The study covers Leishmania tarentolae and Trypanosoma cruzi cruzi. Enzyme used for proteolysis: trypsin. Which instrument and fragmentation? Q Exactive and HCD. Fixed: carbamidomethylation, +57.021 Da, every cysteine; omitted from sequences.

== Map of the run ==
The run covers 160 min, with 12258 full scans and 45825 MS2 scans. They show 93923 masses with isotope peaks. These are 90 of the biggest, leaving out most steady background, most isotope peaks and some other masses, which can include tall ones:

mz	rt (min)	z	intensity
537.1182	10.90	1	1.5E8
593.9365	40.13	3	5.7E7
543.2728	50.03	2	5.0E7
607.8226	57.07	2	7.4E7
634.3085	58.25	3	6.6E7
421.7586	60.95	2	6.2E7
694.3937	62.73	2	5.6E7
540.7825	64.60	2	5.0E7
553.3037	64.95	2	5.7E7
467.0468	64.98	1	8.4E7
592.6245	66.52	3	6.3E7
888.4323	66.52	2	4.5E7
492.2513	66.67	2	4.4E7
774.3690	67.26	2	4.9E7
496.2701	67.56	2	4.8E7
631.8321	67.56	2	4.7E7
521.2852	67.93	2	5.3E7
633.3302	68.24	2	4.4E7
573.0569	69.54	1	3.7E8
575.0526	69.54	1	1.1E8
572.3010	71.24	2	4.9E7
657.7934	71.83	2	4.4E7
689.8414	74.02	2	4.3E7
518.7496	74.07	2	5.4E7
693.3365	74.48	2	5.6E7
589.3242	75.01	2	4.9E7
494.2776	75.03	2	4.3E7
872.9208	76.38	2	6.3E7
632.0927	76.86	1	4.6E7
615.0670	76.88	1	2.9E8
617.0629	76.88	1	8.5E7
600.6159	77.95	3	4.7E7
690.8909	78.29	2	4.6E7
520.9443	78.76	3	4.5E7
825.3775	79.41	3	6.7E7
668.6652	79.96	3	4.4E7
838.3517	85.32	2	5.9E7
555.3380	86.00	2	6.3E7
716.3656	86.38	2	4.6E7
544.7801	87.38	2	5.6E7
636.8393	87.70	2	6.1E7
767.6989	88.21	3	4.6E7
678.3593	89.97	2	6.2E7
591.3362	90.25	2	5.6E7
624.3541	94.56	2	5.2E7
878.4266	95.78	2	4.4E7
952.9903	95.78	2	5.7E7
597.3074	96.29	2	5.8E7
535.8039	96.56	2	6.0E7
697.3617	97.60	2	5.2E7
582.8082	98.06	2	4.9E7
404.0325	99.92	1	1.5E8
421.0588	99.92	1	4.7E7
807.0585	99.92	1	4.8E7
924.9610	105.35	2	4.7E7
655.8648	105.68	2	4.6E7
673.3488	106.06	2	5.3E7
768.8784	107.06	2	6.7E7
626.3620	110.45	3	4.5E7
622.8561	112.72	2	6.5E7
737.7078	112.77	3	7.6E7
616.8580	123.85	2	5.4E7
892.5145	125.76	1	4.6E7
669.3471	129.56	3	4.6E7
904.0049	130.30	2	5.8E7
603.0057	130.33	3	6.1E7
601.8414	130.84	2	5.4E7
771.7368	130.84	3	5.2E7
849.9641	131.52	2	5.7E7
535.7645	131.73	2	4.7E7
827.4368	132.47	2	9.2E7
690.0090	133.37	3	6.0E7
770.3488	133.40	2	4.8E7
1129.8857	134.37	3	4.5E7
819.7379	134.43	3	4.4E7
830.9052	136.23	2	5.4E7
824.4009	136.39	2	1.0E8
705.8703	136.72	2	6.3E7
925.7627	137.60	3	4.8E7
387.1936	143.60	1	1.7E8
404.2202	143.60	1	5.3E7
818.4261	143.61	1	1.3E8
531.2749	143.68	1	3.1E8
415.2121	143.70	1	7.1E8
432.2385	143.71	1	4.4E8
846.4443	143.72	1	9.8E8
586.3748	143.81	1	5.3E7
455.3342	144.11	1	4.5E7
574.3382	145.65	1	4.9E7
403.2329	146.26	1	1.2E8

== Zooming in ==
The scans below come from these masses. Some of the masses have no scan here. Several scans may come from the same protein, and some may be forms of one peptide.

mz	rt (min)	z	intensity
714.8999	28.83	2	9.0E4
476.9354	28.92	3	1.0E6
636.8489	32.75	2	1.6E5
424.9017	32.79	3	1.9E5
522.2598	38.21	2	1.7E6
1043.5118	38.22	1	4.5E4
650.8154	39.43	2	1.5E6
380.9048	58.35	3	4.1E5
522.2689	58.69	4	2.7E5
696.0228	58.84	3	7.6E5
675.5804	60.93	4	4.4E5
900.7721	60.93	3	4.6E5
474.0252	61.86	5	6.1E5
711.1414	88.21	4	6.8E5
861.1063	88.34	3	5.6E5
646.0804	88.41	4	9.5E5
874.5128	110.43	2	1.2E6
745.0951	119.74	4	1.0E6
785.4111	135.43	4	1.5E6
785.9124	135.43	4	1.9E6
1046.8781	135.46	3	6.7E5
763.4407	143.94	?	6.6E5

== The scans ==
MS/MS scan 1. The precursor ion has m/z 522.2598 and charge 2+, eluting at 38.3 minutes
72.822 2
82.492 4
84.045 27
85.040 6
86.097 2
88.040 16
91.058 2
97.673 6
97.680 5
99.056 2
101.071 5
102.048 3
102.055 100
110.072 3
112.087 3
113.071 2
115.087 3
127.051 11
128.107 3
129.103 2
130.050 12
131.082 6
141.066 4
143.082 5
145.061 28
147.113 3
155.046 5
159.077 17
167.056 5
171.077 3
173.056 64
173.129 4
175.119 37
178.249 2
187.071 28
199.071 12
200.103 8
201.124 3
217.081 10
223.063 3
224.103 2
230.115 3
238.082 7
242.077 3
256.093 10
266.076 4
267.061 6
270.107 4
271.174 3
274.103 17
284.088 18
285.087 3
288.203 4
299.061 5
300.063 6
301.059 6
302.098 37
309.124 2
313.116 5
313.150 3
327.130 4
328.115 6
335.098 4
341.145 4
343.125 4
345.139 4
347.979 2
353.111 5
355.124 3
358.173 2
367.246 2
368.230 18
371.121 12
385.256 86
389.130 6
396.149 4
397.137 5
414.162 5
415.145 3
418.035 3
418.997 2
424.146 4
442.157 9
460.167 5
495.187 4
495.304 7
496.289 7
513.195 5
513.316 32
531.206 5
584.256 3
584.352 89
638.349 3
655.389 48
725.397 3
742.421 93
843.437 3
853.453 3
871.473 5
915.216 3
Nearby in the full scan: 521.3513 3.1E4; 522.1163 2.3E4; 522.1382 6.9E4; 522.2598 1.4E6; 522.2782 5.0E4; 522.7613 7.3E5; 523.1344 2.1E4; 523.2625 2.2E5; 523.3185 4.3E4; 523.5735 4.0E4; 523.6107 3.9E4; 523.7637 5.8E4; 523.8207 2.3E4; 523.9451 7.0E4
Fragment matches: 84.045 (immonium E-H2O) | 86.097 (immonium L/I) | 88.040 (a1) | 101.071 (immonium Q) | 102.055 (immonium E) | 112.087 (immonium R-NH3) | 115.087 (internal AA-CO) | 131.082 (internal SA-CO) | 141.066 (internal SA-H2O) | 143.082 (internal AA) | 145.061 (a2) | 155.046 (b2-H2O) | 159.077 (internal SA) | 173.056 (b2) | 175.119 (y1) | 187.071 (internal GE) | 199.071 (internal ES-H2O) | 200.103 (internal AQ) | 217.081 (internal ES) | 230.115 (internal SAA) | 271.174 (y2-NH3) | 274.103 (a3) | 284.088 (b3-H2O) | 288.203 (y2) | 302.098 (b3) | 345.139 (internal GESA) | 358.173 (internal SAAQ) | 367.246 (y3-H2O) | 368.230 (y3-NH3) | 371.121 (b4-H2O) | 385.256 (y3) | 389.130 (b4) | 442.157 (b5-H2O) | 460.167 (b5) | 495.304 (y4-H2O) | 496.289 (y4-NH3) | 513.195 (b6-H2O) | 513.316 (y4) | 531.206 (b6) | 584.352 (y5) | 655.389 (y6) | 725.397 (y7-NH3) | 742.421 (y7) | 853.453 (y8-H2O) | 871.473 (y8)
Possible sequences:
1. DGESAAQPLR (secure)
Source protein: Uncharacterized protein (LtaPh_2716000, A0A640KLB1)

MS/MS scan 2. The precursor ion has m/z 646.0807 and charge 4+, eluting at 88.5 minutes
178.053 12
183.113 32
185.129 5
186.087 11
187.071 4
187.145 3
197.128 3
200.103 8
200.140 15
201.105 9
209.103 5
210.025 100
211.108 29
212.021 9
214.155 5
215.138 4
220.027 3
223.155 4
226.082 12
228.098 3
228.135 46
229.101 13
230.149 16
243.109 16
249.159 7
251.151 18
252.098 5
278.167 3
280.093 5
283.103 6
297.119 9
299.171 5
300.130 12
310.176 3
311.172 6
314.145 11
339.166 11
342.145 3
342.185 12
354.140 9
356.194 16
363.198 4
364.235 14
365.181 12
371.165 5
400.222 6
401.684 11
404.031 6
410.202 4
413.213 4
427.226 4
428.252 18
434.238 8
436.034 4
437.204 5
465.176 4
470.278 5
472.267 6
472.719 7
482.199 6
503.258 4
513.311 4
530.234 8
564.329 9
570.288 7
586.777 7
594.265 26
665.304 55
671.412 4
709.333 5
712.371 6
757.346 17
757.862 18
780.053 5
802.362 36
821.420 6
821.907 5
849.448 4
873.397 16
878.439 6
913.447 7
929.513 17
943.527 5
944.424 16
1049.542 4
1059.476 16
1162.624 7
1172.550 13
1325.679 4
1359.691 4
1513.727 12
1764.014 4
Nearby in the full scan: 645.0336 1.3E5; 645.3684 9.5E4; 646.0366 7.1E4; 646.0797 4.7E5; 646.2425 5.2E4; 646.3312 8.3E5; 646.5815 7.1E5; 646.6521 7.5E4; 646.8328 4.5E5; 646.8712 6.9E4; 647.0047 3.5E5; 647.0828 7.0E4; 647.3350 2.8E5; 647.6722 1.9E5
Fragment matches: 200.140 (a2) | 211.108 (b2-NH3) | 228.135 (b2) | 243.109 (internal ANG) | 299.171 (internal GQL) | 300.130 (internal NGQ) | 314.145 (internal NQA) | 339.166 (b3-NH3) | 342.185 (internal PML) | 356.194 (b3) | 363.198 (y3) | 371.165 (internal QANG) | 400.222 (internal GQLT) | 401.684 (y7^2+) | 410.202 (b4-NH3) | 413.213 (internal NGQL) | 427.226 (b4) | 434.238 (y4) | 437.204 (y8^2+) | 470.278 (internal KPML) | 472.719 (y9^2+) | 530.234 (y10^2+) | 586.777 (y11^2+) | 594.265 (y5) | 665.304 (y6) | 709.333 (b7-NH3) | 802.362 (y7) | 821.420 (y15^2+) | 873.397 (y8) | 944.424 (y9) | 1059.476 (y10) | 1172.550 (y11) | 1513.727 (y14)
Possible sequences:
1. LNQANGQLTKPMLLDAAHACATSR (secure)
Source protein: Uncharacterized protein (LtaPh_2716000, A0A640KLB1)

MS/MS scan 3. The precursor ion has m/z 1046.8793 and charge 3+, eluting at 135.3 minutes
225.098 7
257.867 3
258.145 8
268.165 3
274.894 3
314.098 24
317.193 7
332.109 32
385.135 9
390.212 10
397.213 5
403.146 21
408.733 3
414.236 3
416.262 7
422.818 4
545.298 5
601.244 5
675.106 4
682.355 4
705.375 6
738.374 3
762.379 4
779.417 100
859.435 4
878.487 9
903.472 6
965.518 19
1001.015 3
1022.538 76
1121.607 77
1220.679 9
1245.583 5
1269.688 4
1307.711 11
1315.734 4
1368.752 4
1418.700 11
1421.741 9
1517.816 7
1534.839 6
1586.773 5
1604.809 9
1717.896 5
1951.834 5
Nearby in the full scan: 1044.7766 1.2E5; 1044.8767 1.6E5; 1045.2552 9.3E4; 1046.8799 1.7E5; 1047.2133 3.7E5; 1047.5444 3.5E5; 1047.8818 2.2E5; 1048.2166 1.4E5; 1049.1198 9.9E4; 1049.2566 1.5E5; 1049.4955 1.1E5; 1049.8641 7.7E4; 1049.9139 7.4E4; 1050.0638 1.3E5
Fragment matches: 314.098 (b3-H2O) | 317.193 (y3) | 332.109 (b3) | 385.135 (b4-H2O) | 390.212 (y7^2+) | 403.146 (b4) | 414.236 (internal SVLN) | 416.262 (y4) | 545.298 (y5) | 601.244 (b6) | 682.355 (y6) | 762.379 (y7-NH3) | 779.417 (y7) | 859.435 (b16^2+) | 878.487 (y8) | 965.518 (y9) | 1001.015 (b19-NH3^2+) | 1022.538 (y10) | 1121.607 (y11) | 1220.679 (y12) | 1269.688 (y24^2+) | 1307.711 (y13) | 1368.752 (y26^2+) | 1418.700 (b13) | 1421.741 (y14) | 1517.816 (y15-NH3) | 1534.839 (y15) | 1586.773 (b15-H2O) | 1604.809 (b15) | 1717.896 (b16)
Possible sequences:
1. DSEAPTPTQQHILSVLNSVVGSVPHEVAAR (secure)
Source protein: Uncharacterized protein (LtaPh_2716000, A0A640KLB1)

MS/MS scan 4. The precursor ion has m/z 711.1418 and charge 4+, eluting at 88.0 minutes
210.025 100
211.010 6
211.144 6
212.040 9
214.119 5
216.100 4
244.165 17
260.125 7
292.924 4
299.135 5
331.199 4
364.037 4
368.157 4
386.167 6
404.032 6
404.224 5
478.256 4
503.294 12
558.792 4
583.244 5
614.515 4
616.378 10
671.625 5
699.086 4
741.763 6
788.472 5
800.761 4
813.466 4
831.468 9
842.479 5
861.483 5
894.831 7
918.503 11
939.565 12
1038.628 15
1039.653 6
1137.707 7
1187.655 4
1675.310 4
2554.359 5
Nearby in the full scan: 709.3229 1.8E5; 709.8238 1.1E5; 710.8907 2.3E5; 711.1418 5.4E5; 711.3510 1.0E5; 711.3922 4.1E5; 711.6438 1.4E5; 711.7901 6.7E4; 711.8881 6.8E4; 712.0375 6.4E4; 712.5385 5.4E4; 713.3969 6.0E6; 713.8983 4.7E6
Fragment matches: 216.100 (internal GTG) | 244.165 (y2) | 260.125 (b3) | 299.135 (b4-H2O) | 331.199 (y3) | 386.167 (b5-H2O) | 788.472 (y14^2+) | 894.831 (y25^3+) | 939.565 (y8) | 1038.628 (y9) | 1137.707 (y10)
Possible sequences:
1. TGTGSSQGAPQRHPLEVVVLERPLSPK at M+1 (probable)
Source protein: Uncharacterized protein (LtaPh_2716000, A0A640KLB1)

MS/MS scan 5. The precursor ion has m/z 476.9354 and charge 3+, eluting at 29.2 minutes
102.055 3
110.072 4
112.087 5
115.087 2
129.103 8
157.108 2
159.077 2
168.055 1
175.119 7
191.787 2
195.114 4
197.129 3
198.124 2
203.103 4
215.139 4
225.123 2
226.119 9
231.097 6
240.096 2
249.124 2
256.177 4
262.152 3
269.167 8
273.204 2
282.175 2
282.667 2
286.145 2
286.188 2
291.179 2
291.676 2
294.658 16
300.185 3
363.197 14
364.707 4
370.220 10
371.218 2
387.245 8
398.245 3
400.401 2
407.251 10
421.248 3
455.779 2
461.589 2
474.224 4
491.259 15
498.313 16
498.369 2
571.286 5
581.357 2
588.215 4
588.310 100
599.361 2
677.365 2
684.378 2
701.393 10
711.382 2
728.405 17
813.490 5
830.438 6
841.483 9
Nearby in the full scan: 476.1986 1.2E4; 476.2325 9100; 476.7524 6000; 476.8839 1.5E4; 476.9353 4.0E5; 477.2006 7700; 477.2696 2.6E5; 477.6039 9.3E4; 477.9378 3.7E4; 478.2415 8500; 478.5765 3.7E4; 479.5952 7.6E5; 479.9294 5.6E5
Fragment matches: 102.055 (immonium E) | 112.087 (immonium R-NH3) | 157.108 (y1-H2O) | 175.119 (y1) | 198.124 (internal PQ-CO) | 203.103 (internal TE-CO) | 226.119 (internal PQ) | 231.097 (internal TE) | 256.177 (b2) | 262.152 (y2) | 286.145 (y5-NH3^2+) | 291.179 (b5-H2O^2+) | 294.658 (y5^2+) | 300.185 (b5^2+) | 363.197 (y3) | 364.707 (b6^2+) | 370.220 (b3) | 421.248 (b7^2+) | 491.259 (y4) | 498.313 (b4) | 571.286 (y5-NH3) | 581.357 (b5-H2O) | 588.310 (y5) | 599.361 (b5) | 701.393 (y6) | 711.382 (b6-NH3) | 728.405 (b6) | 813.490 (a7) | 830.438 (y7) | 841.483 (b7)
Possible sequences:
1. RVNKTELPQTSR (secure)
Source protein: Uncharacterized protein (LtaPh_2716000, A0A640KLB1)

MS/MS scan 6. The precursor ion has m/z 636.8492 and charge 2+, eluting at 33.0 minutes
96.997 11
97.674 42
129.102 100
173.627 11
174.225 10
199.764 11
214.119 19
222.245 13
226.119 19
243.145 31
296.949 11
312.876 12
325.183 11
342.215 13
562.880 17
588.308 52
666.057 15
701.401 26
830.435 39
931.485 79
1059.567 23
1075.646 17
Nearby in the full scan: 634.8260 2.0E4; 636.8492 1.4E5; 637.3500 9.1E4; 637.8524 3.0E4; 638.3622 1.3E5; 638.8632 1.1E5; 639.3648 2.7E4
Relative to scan 5, the neutral mass is about 156.10 Da lighter. Recurring here: that scan's y5, y6 and y7. Shifted by that mass: that scan's b3 to 214.119 (b2 here), b4 to 342.215 (b3 here).
Fragment matches: 214.119 (b2) | 226.119 (internal PQ) | 243.145 (internal NK) | 325.183 (b3-NH3) | 342.215 (b3) | 588.308 (y5) | 701.401 (y6) | 830.435 (y7) | 931.485 (y8) | 1059.567 (y9)
Possible sequences:
1. VNKTELPQTSR (secure)
Source protein: Uncharacterized protein (LtaPh_2716000, A0A640KLB1)

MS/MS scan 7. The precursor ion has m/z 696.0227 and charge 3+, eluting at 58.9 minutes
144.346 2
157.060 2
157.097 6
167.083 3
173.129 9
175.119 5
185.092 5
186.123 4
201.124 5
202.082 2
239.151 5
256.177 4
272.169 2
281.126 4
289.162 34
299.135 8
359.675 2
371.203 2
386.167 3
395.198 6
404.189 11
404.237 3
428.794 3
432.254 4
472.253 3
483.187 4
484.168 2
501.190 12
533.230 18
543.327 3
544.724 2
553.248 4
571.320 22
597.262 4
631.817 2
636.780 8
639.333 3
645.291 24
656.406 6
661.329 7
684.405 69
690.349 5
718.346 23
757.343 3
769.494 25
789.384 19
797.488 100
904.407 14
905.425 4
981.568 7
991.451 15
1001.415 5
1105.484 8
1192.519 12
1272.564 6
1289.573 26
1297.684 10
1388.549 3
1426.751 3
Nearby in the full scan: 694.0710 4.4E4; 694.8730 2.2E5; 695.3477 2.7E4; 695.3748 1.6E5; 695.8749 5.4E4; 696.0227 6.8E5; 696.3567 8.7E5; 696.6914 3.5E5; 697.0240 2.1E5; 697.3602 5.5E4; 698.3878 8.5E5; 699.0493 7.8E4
Fragment matches: 157.097 (internal PS-CO) | 167.083 (internal PS-H2O) | 173.129 (internal TV-CO) | 175.119 (y1) | 185.092 (internal PS) | 186.123 (internal GK) | 201.124 (internal TV) | 202.082 (internal SN) | 239.151 (b2-NH3) | 256.177 (b2) | 281.126 (internal PSN-H2O) | 289.162 (y3) | 299.135 (internal PSN) | 359.675 (y7^2+) | 371.203 (b3) | 386.167 (internal PSNS) | 395.198 (y8^2+) | 404.189 (y4) | 472.253 (b4) | 533.230 (y5) | 543.327 (a5) | 553.248 (y11^2+) | 571.320 (b5) | 636.780 (y13-NH3^2+) | 645.291 (y13^2+) | 656.406 (a6) | 661.329 (y6) | 684.405 (b6) | 690.349 (precursor-NH3^3+) | 718.346 (y7) | 769.494 (a7) | 789.384 (y8) | 797.488 (b7) | 904.407 (y9) | 981.568 (b9) | 991.451 (y10) | 1105.484 (y11) | 1192.519 (y12) | 1289.573 (y13) | 1297.684 (b12)
Possible sequences:
1. VRDTVLLPSNSDAGKEDGGR (secure)
Source protein: Uncharacterized protein (LtaPh_2716000, A0A640KLB1)

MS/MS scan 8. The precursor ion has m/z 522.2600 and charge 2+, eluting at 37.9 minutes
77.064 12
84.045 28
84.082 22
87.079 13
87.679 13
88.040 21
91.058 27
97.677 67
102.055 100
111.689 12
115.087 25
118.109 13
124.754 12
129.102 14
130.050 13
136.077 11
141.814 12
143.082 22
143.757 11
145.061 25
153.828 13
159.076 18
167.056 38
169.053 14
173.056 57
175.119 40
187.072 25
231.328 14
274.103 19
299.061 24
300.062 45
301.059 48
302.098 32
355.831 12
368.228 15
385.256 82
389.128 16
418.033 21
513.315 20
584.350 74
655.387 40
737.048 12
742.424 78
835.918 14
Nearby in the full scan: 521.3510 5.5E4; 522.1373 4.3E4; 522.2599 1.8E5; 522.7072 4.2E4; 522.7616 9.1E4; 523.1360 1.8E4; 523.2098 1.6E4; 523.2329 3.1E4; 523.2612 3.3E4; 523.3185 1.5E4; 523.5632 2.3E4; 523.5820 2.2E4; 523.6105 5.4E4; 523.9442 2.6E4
Same precursor as scan 1 and at about the same time. Recurring here: scan 1's b3, b4, y1, y3, y4, y5, y6 and y7.
Fragment matches: 84.045 (immonium E-H2O) | 88.040 (a1) | 102.055 (immonium E) | 115.087 (internal AA-CO) | 143.082 (internal AA) | 145.061 (a2) | 159.076 (internal SA) | 173.056 (b2) | 175.119 (y1) | 187.072 (internal GE) | 274.103 (a3) | 302.098 (b3) | 368.228 (y3-NH3) | 385.256 (y3) | 389.128 (b4) | 513.315 (y4) | 584.350 (y5) | 655.387 (y6) | 742.424 (y7)
Possible sequences:
1. DGESAAQPLR (secure)
Source protein: Uncharacterized protein (LtaPh_2716000, A0A640KLB1)

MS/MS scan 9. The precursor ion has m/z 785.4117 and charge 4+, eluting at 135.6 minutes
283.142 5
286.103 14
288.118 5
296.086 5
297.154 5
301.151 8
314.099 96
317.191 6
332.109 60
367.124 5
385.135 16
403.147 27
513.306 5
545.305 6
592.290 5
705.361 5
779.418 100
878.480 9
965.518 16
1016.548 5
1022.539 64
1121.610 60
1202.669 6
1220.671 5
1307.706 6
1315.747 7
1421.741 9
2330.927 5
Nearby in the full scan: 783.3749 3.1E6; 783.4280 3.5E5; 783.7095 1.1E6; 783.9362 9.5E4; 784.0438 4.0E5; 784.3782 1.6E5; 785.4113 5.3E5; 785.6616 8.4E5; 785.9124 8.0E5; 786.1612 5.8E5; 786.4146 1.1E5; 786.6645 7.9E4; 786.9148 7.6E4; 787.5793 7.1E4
The same neutral mass as scan 3, at another charge and at about the same time. Shared peaks include scan 3's y7, y8, y9, y10, y11, y12, y13 and y14.
Fragment matches: 283.142 (internal NSV-H2O) | 288.118 (internal SEA) | 301.151 (internal NSV) | 314.099 (b3-H2O) | 317.191 (y3) | 332.109 (b3) | 385.135 (b4-H2O) | 403.147 (b4) | 545.305 (y5) | 779.418 (y7) | 878.480 (y8) | 965.518 (y9) | 1022.539 (y10) | 1121.610 (y11) | 1202.669 (y12-H2O) | 1220.671 (y12) | 1307.706 (y13) | 1421.741 (y14)
Possible sequences:
1. DSEAPTPTQQHILSVLNSVVGSVPHEVAAR (probable)
Source protein: Uncharacterized protein (LtaPh_2716000, A0A640KLB1)

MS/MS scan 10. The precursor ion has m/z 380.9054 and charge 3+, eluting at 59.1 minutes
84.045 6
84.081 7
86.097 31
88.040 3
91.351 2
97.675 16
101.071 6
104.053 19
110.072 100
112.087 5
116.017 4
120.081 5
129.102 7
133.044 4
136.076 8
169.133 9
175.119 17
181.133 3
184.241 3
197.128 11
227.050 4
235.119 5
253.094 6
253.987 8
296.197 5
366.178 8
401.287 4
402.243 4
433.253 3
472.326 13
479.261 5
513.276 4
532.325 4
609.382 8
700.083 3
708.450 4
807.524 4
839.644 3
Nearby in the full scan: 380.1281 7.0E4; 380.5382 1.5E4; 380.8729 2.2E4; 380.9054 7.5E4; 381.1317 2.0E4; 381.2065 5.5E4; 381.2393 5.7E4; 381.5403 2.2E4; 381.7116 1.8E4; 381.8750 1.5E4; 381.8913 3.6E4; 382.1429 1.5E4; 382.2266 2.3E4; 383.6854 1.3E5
Fragment matches: 86.097 (immonium L/I) | 110.072 (immonium H) | 112.087 (immonium R-NH3) | 169.133 (internal PV-CO) | 175.119 (y1) | 197.128 (internal PV) | 235.119 (b2) | 296.197 (internal PVV) | 401.287 (y3) | 433.253 (b4) | 472.326 (y4) | 532.325 (b5) | 609.382 (y5) | 708.450 (y6) | 807.524 (y7)
Possible sequences:
1. HPVVVHALLR (secure)
Source protein: Uncharacterized protein (LtaPh_2716000, A0A640KLB1)

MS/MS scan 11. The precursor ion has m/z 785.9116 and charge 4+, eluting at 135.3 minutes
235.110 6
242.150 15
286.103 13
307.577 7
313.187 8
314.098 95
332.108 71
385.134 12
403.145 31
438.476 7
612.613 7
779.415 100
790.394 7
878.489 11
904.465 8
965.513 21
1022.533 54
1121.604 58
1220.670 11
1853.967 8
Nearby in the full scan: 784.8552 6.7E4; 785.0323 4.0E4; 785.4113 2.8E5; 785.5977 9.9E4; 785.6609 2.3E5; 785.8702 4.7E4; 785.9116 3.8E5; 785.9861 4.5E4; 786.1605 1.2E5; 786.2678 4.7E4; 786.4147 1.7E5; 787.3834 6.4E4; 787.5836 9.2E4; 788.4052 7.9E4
Fragment matches: 242.150 (internal VAA) | 314.098 (b3-H2O) | 332.108 (b3) | 385.134 (b4-H2O) | 403.145 (b4) | 779.415 (y7) | 878.489 (y8) | 965.513 (y9) | 1022.533 (y10) | 1121.604 (y11) | 1220.670 (y12)
Possible sequences:
1. DSEAPTPTQQHILSVLNSVVGSVPHEVAAR at M+2 (probable)
Source protein: Uncharacterized protein (LtaPh_2716000, A0A640KLB1)

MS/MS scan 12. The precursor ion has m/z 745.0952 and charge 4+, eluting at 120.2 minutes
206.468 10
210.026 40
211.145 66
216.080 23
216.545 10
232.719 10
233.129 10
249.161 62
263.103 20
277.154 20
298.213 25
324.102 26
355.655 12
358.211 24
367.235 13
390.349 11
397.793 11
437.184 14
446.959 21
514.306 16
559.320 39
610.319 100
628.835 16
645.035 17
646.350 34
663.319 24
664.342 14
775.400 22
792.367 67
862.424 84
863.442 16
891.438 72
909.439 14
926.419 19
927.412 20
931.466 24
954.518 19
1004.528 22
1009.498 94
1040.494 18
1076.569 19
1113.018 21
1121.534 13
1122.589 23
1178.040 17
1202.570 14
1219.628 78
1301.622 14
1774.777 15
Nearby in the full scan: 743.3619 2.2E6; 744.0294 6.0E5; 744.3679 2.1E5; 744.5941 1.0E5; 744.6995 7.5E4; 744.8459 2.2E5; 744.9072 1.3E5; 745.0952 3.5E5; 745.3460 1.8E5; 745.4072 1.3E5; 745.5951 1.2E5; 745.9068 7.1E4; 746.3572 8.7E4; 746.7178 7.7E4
Fragment matches: 298.213 (b3) | 663.319 (y5) | 792.367 (y6) | 891.438 (y7) | 909.439 (y15^2+) | 1004.528 (y8) | 1178.040 (y19^2+)
Possible sequences:
1. AILYCMQYDRPCEAEAIVEECAKR at M+2 (probable)
Source protein: Uncharacterized protein (LtaPh_2716000, A0A640KLB1)

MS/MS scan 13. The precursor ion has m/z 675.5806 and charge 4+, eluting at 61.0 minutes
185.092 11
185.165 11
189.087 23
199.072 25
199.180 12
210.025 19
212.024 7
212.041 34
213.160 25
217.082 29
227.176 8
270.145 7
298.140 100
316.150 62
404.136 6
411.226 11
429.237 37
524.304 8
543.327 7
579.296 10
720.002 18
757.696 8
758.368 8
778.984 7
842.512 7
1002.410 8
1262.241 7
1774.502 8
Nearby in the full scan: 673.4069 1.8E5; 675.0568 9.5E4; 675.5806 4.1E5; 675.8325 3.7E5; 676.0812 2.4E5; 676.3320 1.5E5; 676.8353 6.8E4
Fragment matches: 185.092 (internal PS) | 185.165 (internal VL-CO) | 189.087 (a2) | 199.072 (b2-H2O) | 199.180 (internal LL-CO) | 213.160 (internal VL) | 217.082 (b2) | 227.176 (internal LL) | 298.140 (b3-H2O) | 316.150 (b3) | 411.226 (b4-H2O) | 429.237 (b4) | 524.304 (b5-H2O) | 579.296 (y11^2+) | 720.002 (y21^3+) | 757.696 (y22^3+)
Possible sequences:
1. DTVLLPSNSDAGKEDGGRGAEAQQQR (uncertain)
Source protein: Uncharacterized protein (LtaPh_2716000, A0A640KLB1), if the peptide is right

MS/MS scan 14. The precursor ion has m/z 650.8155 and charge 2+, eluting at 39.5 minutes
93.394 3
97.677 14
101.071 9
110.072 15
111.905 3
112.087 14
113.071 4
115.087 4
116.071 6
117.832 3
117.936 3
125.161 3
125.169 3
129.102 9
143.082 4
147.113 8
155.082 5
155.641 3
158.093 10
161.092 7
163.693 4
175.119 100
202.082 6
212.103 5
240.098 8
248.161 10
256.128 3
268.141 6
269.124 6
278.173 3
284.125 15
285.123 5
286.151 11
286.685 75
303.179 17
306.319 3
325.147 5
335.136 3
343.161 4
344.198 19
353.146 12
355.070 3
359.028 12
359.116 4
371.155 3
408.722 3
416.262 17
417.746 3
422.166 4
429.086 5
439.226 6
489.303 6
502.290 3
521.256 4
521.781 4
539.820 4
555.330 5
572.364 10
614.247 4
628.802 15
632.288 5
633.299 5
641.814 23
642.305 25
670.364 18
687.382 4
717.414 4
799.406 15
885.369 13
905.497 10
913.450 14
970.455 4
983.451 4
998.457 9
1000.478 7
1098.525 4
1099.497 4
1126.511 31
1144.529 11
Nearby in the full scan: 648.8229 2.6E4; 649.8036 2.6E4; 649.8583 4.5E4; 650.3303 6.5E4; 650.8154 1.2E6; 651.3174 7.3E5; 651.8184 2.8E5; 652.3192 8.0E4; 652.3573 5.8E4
Fragment matches: 101.071 (immonium Q) | 112.087 (immonium R-NH3) | 155.082 (a2) | 158.093 (y1-NH3) | 175.119 (y1) | 202.082 (internal SN) | 256.128 (a3) | 284.125 (b3) | 286.151 (y2-NH3) | 303.179 (y2) | 343.161 (a4) | 344.198 (y5^2+) | 353.146 (b4-H2O) | 371.155 (b4) | 408.722 (y6^2+) | 416.262 (y3) | 555.330 (y4-NH3) | 572.364 (y4) | 614.247 (b6) | 641.814 (precursor-H2O^2+) | 642.305 (precursor-NH3^2+) | 670.364 (y5-NH3) | 687.382 (y5) | 799.406 (y6-NH3) | 885.369 (b8) | 913.450 (y7-NH3) | 970.455 (a9) | 998.457 (b9) | 1000.478 (y8-NH3) | 1098.525 (a10) | 1126.511 (b10)
Possible sequences:
1. [Gln->pyro-Glu]-QATSNEDRIQR (secure)
Source protein: Uncharacterized protein (LtaPh_2716000, A0A640KLB1)

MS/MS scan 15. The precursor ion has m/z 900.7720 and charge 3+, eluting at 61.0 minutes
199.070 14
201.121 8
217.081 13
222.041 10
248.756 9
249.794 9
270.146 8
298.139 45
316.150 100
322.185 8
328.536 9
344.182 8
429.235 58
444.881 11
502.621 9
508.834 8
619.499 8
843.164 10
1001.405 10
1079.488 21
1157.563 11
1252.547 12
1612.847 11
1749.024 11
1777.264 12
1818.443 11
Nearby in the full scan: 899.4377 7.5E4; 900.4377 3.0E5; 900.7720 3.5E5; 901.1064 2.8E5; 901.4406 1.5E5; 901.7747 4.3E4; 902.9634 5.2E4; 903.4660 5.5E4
Fragment matches: 199.070 (b2-H2O) | 217.081 (b2) | 298.139 (b3-H2O) | 316.150 (b3) | 429.235 (b4) | 1079.488 (y21^2+) | 1157.563 (y11)
Possible sequences:
1. DTVLLPSNSDAGKEDGGRGAEAQQQR at M+1 (uncertain)
Source protein: Uncharacterized protein (LtaPh_2716000, A0A640KLB1), if the peptide is right

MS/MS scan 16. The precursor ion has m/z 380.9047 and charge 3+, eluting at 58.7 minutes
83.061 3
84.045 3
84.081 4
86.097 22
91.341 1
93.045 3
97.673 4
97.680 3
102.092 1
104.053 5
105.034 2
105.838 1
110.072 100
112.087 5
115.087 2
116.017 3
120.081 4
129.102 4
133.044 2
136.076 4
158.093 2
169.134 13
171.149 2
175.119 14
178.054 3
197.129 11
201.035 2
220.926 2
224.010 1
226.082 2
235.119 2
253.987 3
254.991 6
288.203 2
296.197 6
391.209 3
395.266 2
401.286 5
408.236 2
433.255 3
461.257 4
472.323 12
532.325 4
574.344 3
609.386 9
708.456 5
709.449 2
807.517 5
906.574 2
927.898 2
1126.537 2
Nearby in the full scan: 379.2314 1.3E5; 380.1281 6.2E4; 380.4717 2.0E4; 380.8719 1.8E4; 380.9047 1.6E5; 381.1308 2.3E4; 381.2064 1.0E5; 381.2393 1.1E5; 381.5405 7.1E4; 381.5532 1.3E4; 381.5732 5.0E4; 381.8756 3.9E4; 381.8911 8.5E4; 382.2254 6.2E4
Same precursor as scan 10 and at about the same time. Shared peaks include scan 10's b4, b5, y1, y3, y4, y5, y6 and y7.
Fragment matches: 86.097 (immonium L/I) | 110.072 (immonium H) | 112.087 (immonium R-NH3) | 158.093 (y1-NH3) | 169.134 (internal PV-CO) | 175.119 (y1) | 197.129 (internal PV) | 235.119 (b2) | 288.203 (y2) | 296.197 (internal PVV) | 395.266 (internal PVVV) | 401.286 (y3) | 433.255 (b4) | 472.323 (y4) | 532.325 (b5) | 609.386 (y5) | 708.456 (y6) | 807.517 (y7) | 906.574 (y8)
Possible sequences:
1. HPVVVHALLR (secure)
Source protein: Uncharacterized protein (LtaPh_2716000, A0A640KLB1)

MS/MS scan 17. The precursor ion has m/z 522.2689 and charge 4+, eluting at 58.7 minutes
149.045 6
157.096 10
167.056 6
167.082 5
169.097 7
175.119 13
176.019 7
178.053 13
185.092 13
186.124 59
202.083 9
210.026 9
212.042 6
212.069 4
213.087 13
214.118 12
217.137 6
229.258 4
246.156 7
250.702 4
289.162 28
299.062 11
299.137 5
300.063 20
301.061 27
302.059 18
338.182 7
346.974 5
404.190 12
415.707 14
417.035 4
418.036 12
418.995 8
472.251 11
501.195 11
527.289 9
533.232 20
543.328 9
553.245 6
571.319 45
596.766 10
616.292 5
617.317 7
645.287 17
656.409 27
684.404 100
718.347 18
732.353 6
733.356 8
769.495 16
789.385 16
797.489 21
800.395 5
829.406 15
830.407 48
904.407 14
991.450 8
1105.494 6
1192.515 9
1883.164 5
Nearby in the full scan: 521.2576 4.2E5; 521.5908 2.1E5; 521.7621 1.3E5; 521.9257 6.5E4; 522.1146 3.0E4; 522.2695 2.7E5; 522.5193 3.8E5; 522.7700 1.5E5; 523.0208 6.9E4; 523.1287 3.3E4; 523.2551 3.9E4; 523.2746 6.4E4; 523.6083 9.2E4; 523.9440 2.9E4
Same neutral mass as scan 7, in a different charge state and at about the same time. Recurring here: that scan's y7, y8, y9, y10, y11, y11^2+, y12 and y13^2+.
Fragment matches: 157.096 (internal PS-CO) | 167.082 (internal PS-H2O) | 175.119 (y1) | 185.092 (internal PS) | 186.124 (internal GK) | 202.083 (internal SN) | 289.162 (y3) | 299.137 (internal PSN) | 404.190 (y4) | 472.251 (b4) | 501.195 (internal PSNSD) | 533.232 (y5) | 543.328 (a5) | 553.245 (y11^2+) | 571.319 (b5) | 596.766 (y12^2+) | 645.287 (y13^2+) | 656.409 (a6) | 684.404 (b6) | 718.347 (y7) | 769.495 (a7) | 789.385 (y8) | 797.489 (b7) | 904.407 (y9) | 991.450 (y10) | 1105.494 (y11) | 1192.515 (y12)
Possible sequences:
1. VRDTVLLPSNSDAGKEDGGR (secure)
Source protein: Uncharacterized protein (LtaPh_2716000, A0A640KLB1)

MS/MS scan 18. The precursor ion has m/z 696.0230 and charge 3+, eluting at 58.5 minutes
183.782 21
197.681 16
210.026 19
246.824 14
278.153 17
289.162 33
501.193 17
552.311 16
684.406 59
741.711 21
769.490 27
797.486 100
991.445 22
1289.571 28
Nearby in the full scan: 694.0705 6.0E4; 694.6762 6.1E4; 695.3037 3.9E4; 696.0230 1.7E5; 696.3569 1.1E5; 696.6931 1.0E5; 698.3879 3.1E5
The same neutral mass as scan 17, at another charge and at about the same time. The peaks in common include scan 17's b6, b7, y3 and y10.
Fragment matches: 289.162 (y3) | 501.193 (internal PSNSD) | 684.406 (b6) | 769.490 (a7) | 797.486 (b7) | 991.445 (y10) | 1289.571 (y13)
Possible sequences:
1. VRDTVLLPSNSDAGKEDGGR (uncertain)
Source protein: Uncharacterized protein (LtaPh_2716000, A0A640KLB1), if the peptide is right

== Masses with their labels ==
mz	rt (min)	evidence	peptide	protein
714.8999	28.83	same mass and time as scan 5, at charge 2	RVNKTELPQTSR	Uncharacterized protein (A0A640KLB1)
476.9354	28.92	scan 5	RVNKTELPQTSR	Uncharacterized protein (A0A640KLB1)
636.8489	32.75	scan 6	VNKTELPQTSR	Uncharacterized protein (A0A640KLB1)
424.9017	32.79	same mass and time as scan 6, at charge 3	VNKTELPQTSR	Uncharacterized protein (A0A640KLB1)
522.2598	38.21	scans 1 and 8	DGESAAQPLR	Uncharacterized protein (A0A640KLB1)
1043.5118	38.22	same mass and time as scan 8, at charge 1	DGESAAQPLR	Uncharacterized protein (A0A640KLB1)
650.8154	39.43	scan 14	[Gln->pyro-Glu]-QATSNEDRIQR	Uncharacterized protein (A0A640KLB1)
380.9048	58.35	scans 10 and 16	HPVVVHALLR	Uncharacterized protein (A0A640KLB1)
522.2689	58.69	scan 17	VRDTVLLPSNSDAGKEDGGR	Uncharacterized protein (A0A640KLB1)
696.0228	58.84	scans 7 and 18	VRDTVLLPSNSDAGKEDGGR	Uncharacterized protein (A0A640KLB1)
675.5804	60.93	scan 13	DTVLLPSNSDAGKEDGGRGAEAQQQR (uncertain)	Uncharacterized protein (A0A640KLB1), if the peptide is right
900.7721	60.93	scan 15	DTVLLPSNSDAGKEDGGRGAEAQQQR at M+1 (uncertain)	Uncharacterized protein (A0A640KLB1), if the peptide is right
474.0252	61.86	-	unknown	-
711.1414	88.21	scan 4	TGTGSSQGAPQRHPLEVVVLERPLSPK at M+1	Uncharacterized protein (A0A640KLB1)
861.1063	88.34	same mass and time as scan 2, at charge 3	LNQANGQLTKPMLLDAAHACATSR	Uncharacterized protein (A0A640KLB1)
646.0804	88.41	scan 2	LNQANGQLTKPMLLDAAHACATSR	Uncharacterized protein (A0A640KLB1)
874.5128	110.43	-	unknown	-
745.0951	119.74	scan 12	AILYCMQYDRPCEAEAIVEECAKR at M+2	Uncharacterized protein (A0A640KLB1)
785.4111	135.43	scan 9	DSEAPTPTQQHILSVLNSVVGSVPHEVAAR	Uncharacterized protein (A0A640KLB1)
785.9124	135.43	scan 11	DSEAPTPTQQHILSVLNSVVGSVPHEVAAR at M+2	Uncharacterized protein (A0A640KLB1)
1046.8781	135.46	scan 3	DSEAPTPTQQHILSVLNSVVGSVPHEVAAR	Uncharacterized protein (A0A640KLB1)
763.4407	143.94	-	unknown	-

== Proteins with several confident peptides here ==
- Scans 1, 2, 3, 4, 5, 6, 7, 8, 9, 10, 11, 12, 14, 16 and 17: 10 peptides of Uncharacterized protein (LtaPh_2716000, A0A640KLB1). These scans cover residues 143-166, 216-245, 304-323, 482-491, 613-650, 677-688 and 691-724 of its 742 residues. Scans 13, 15 and 18 may belong here too.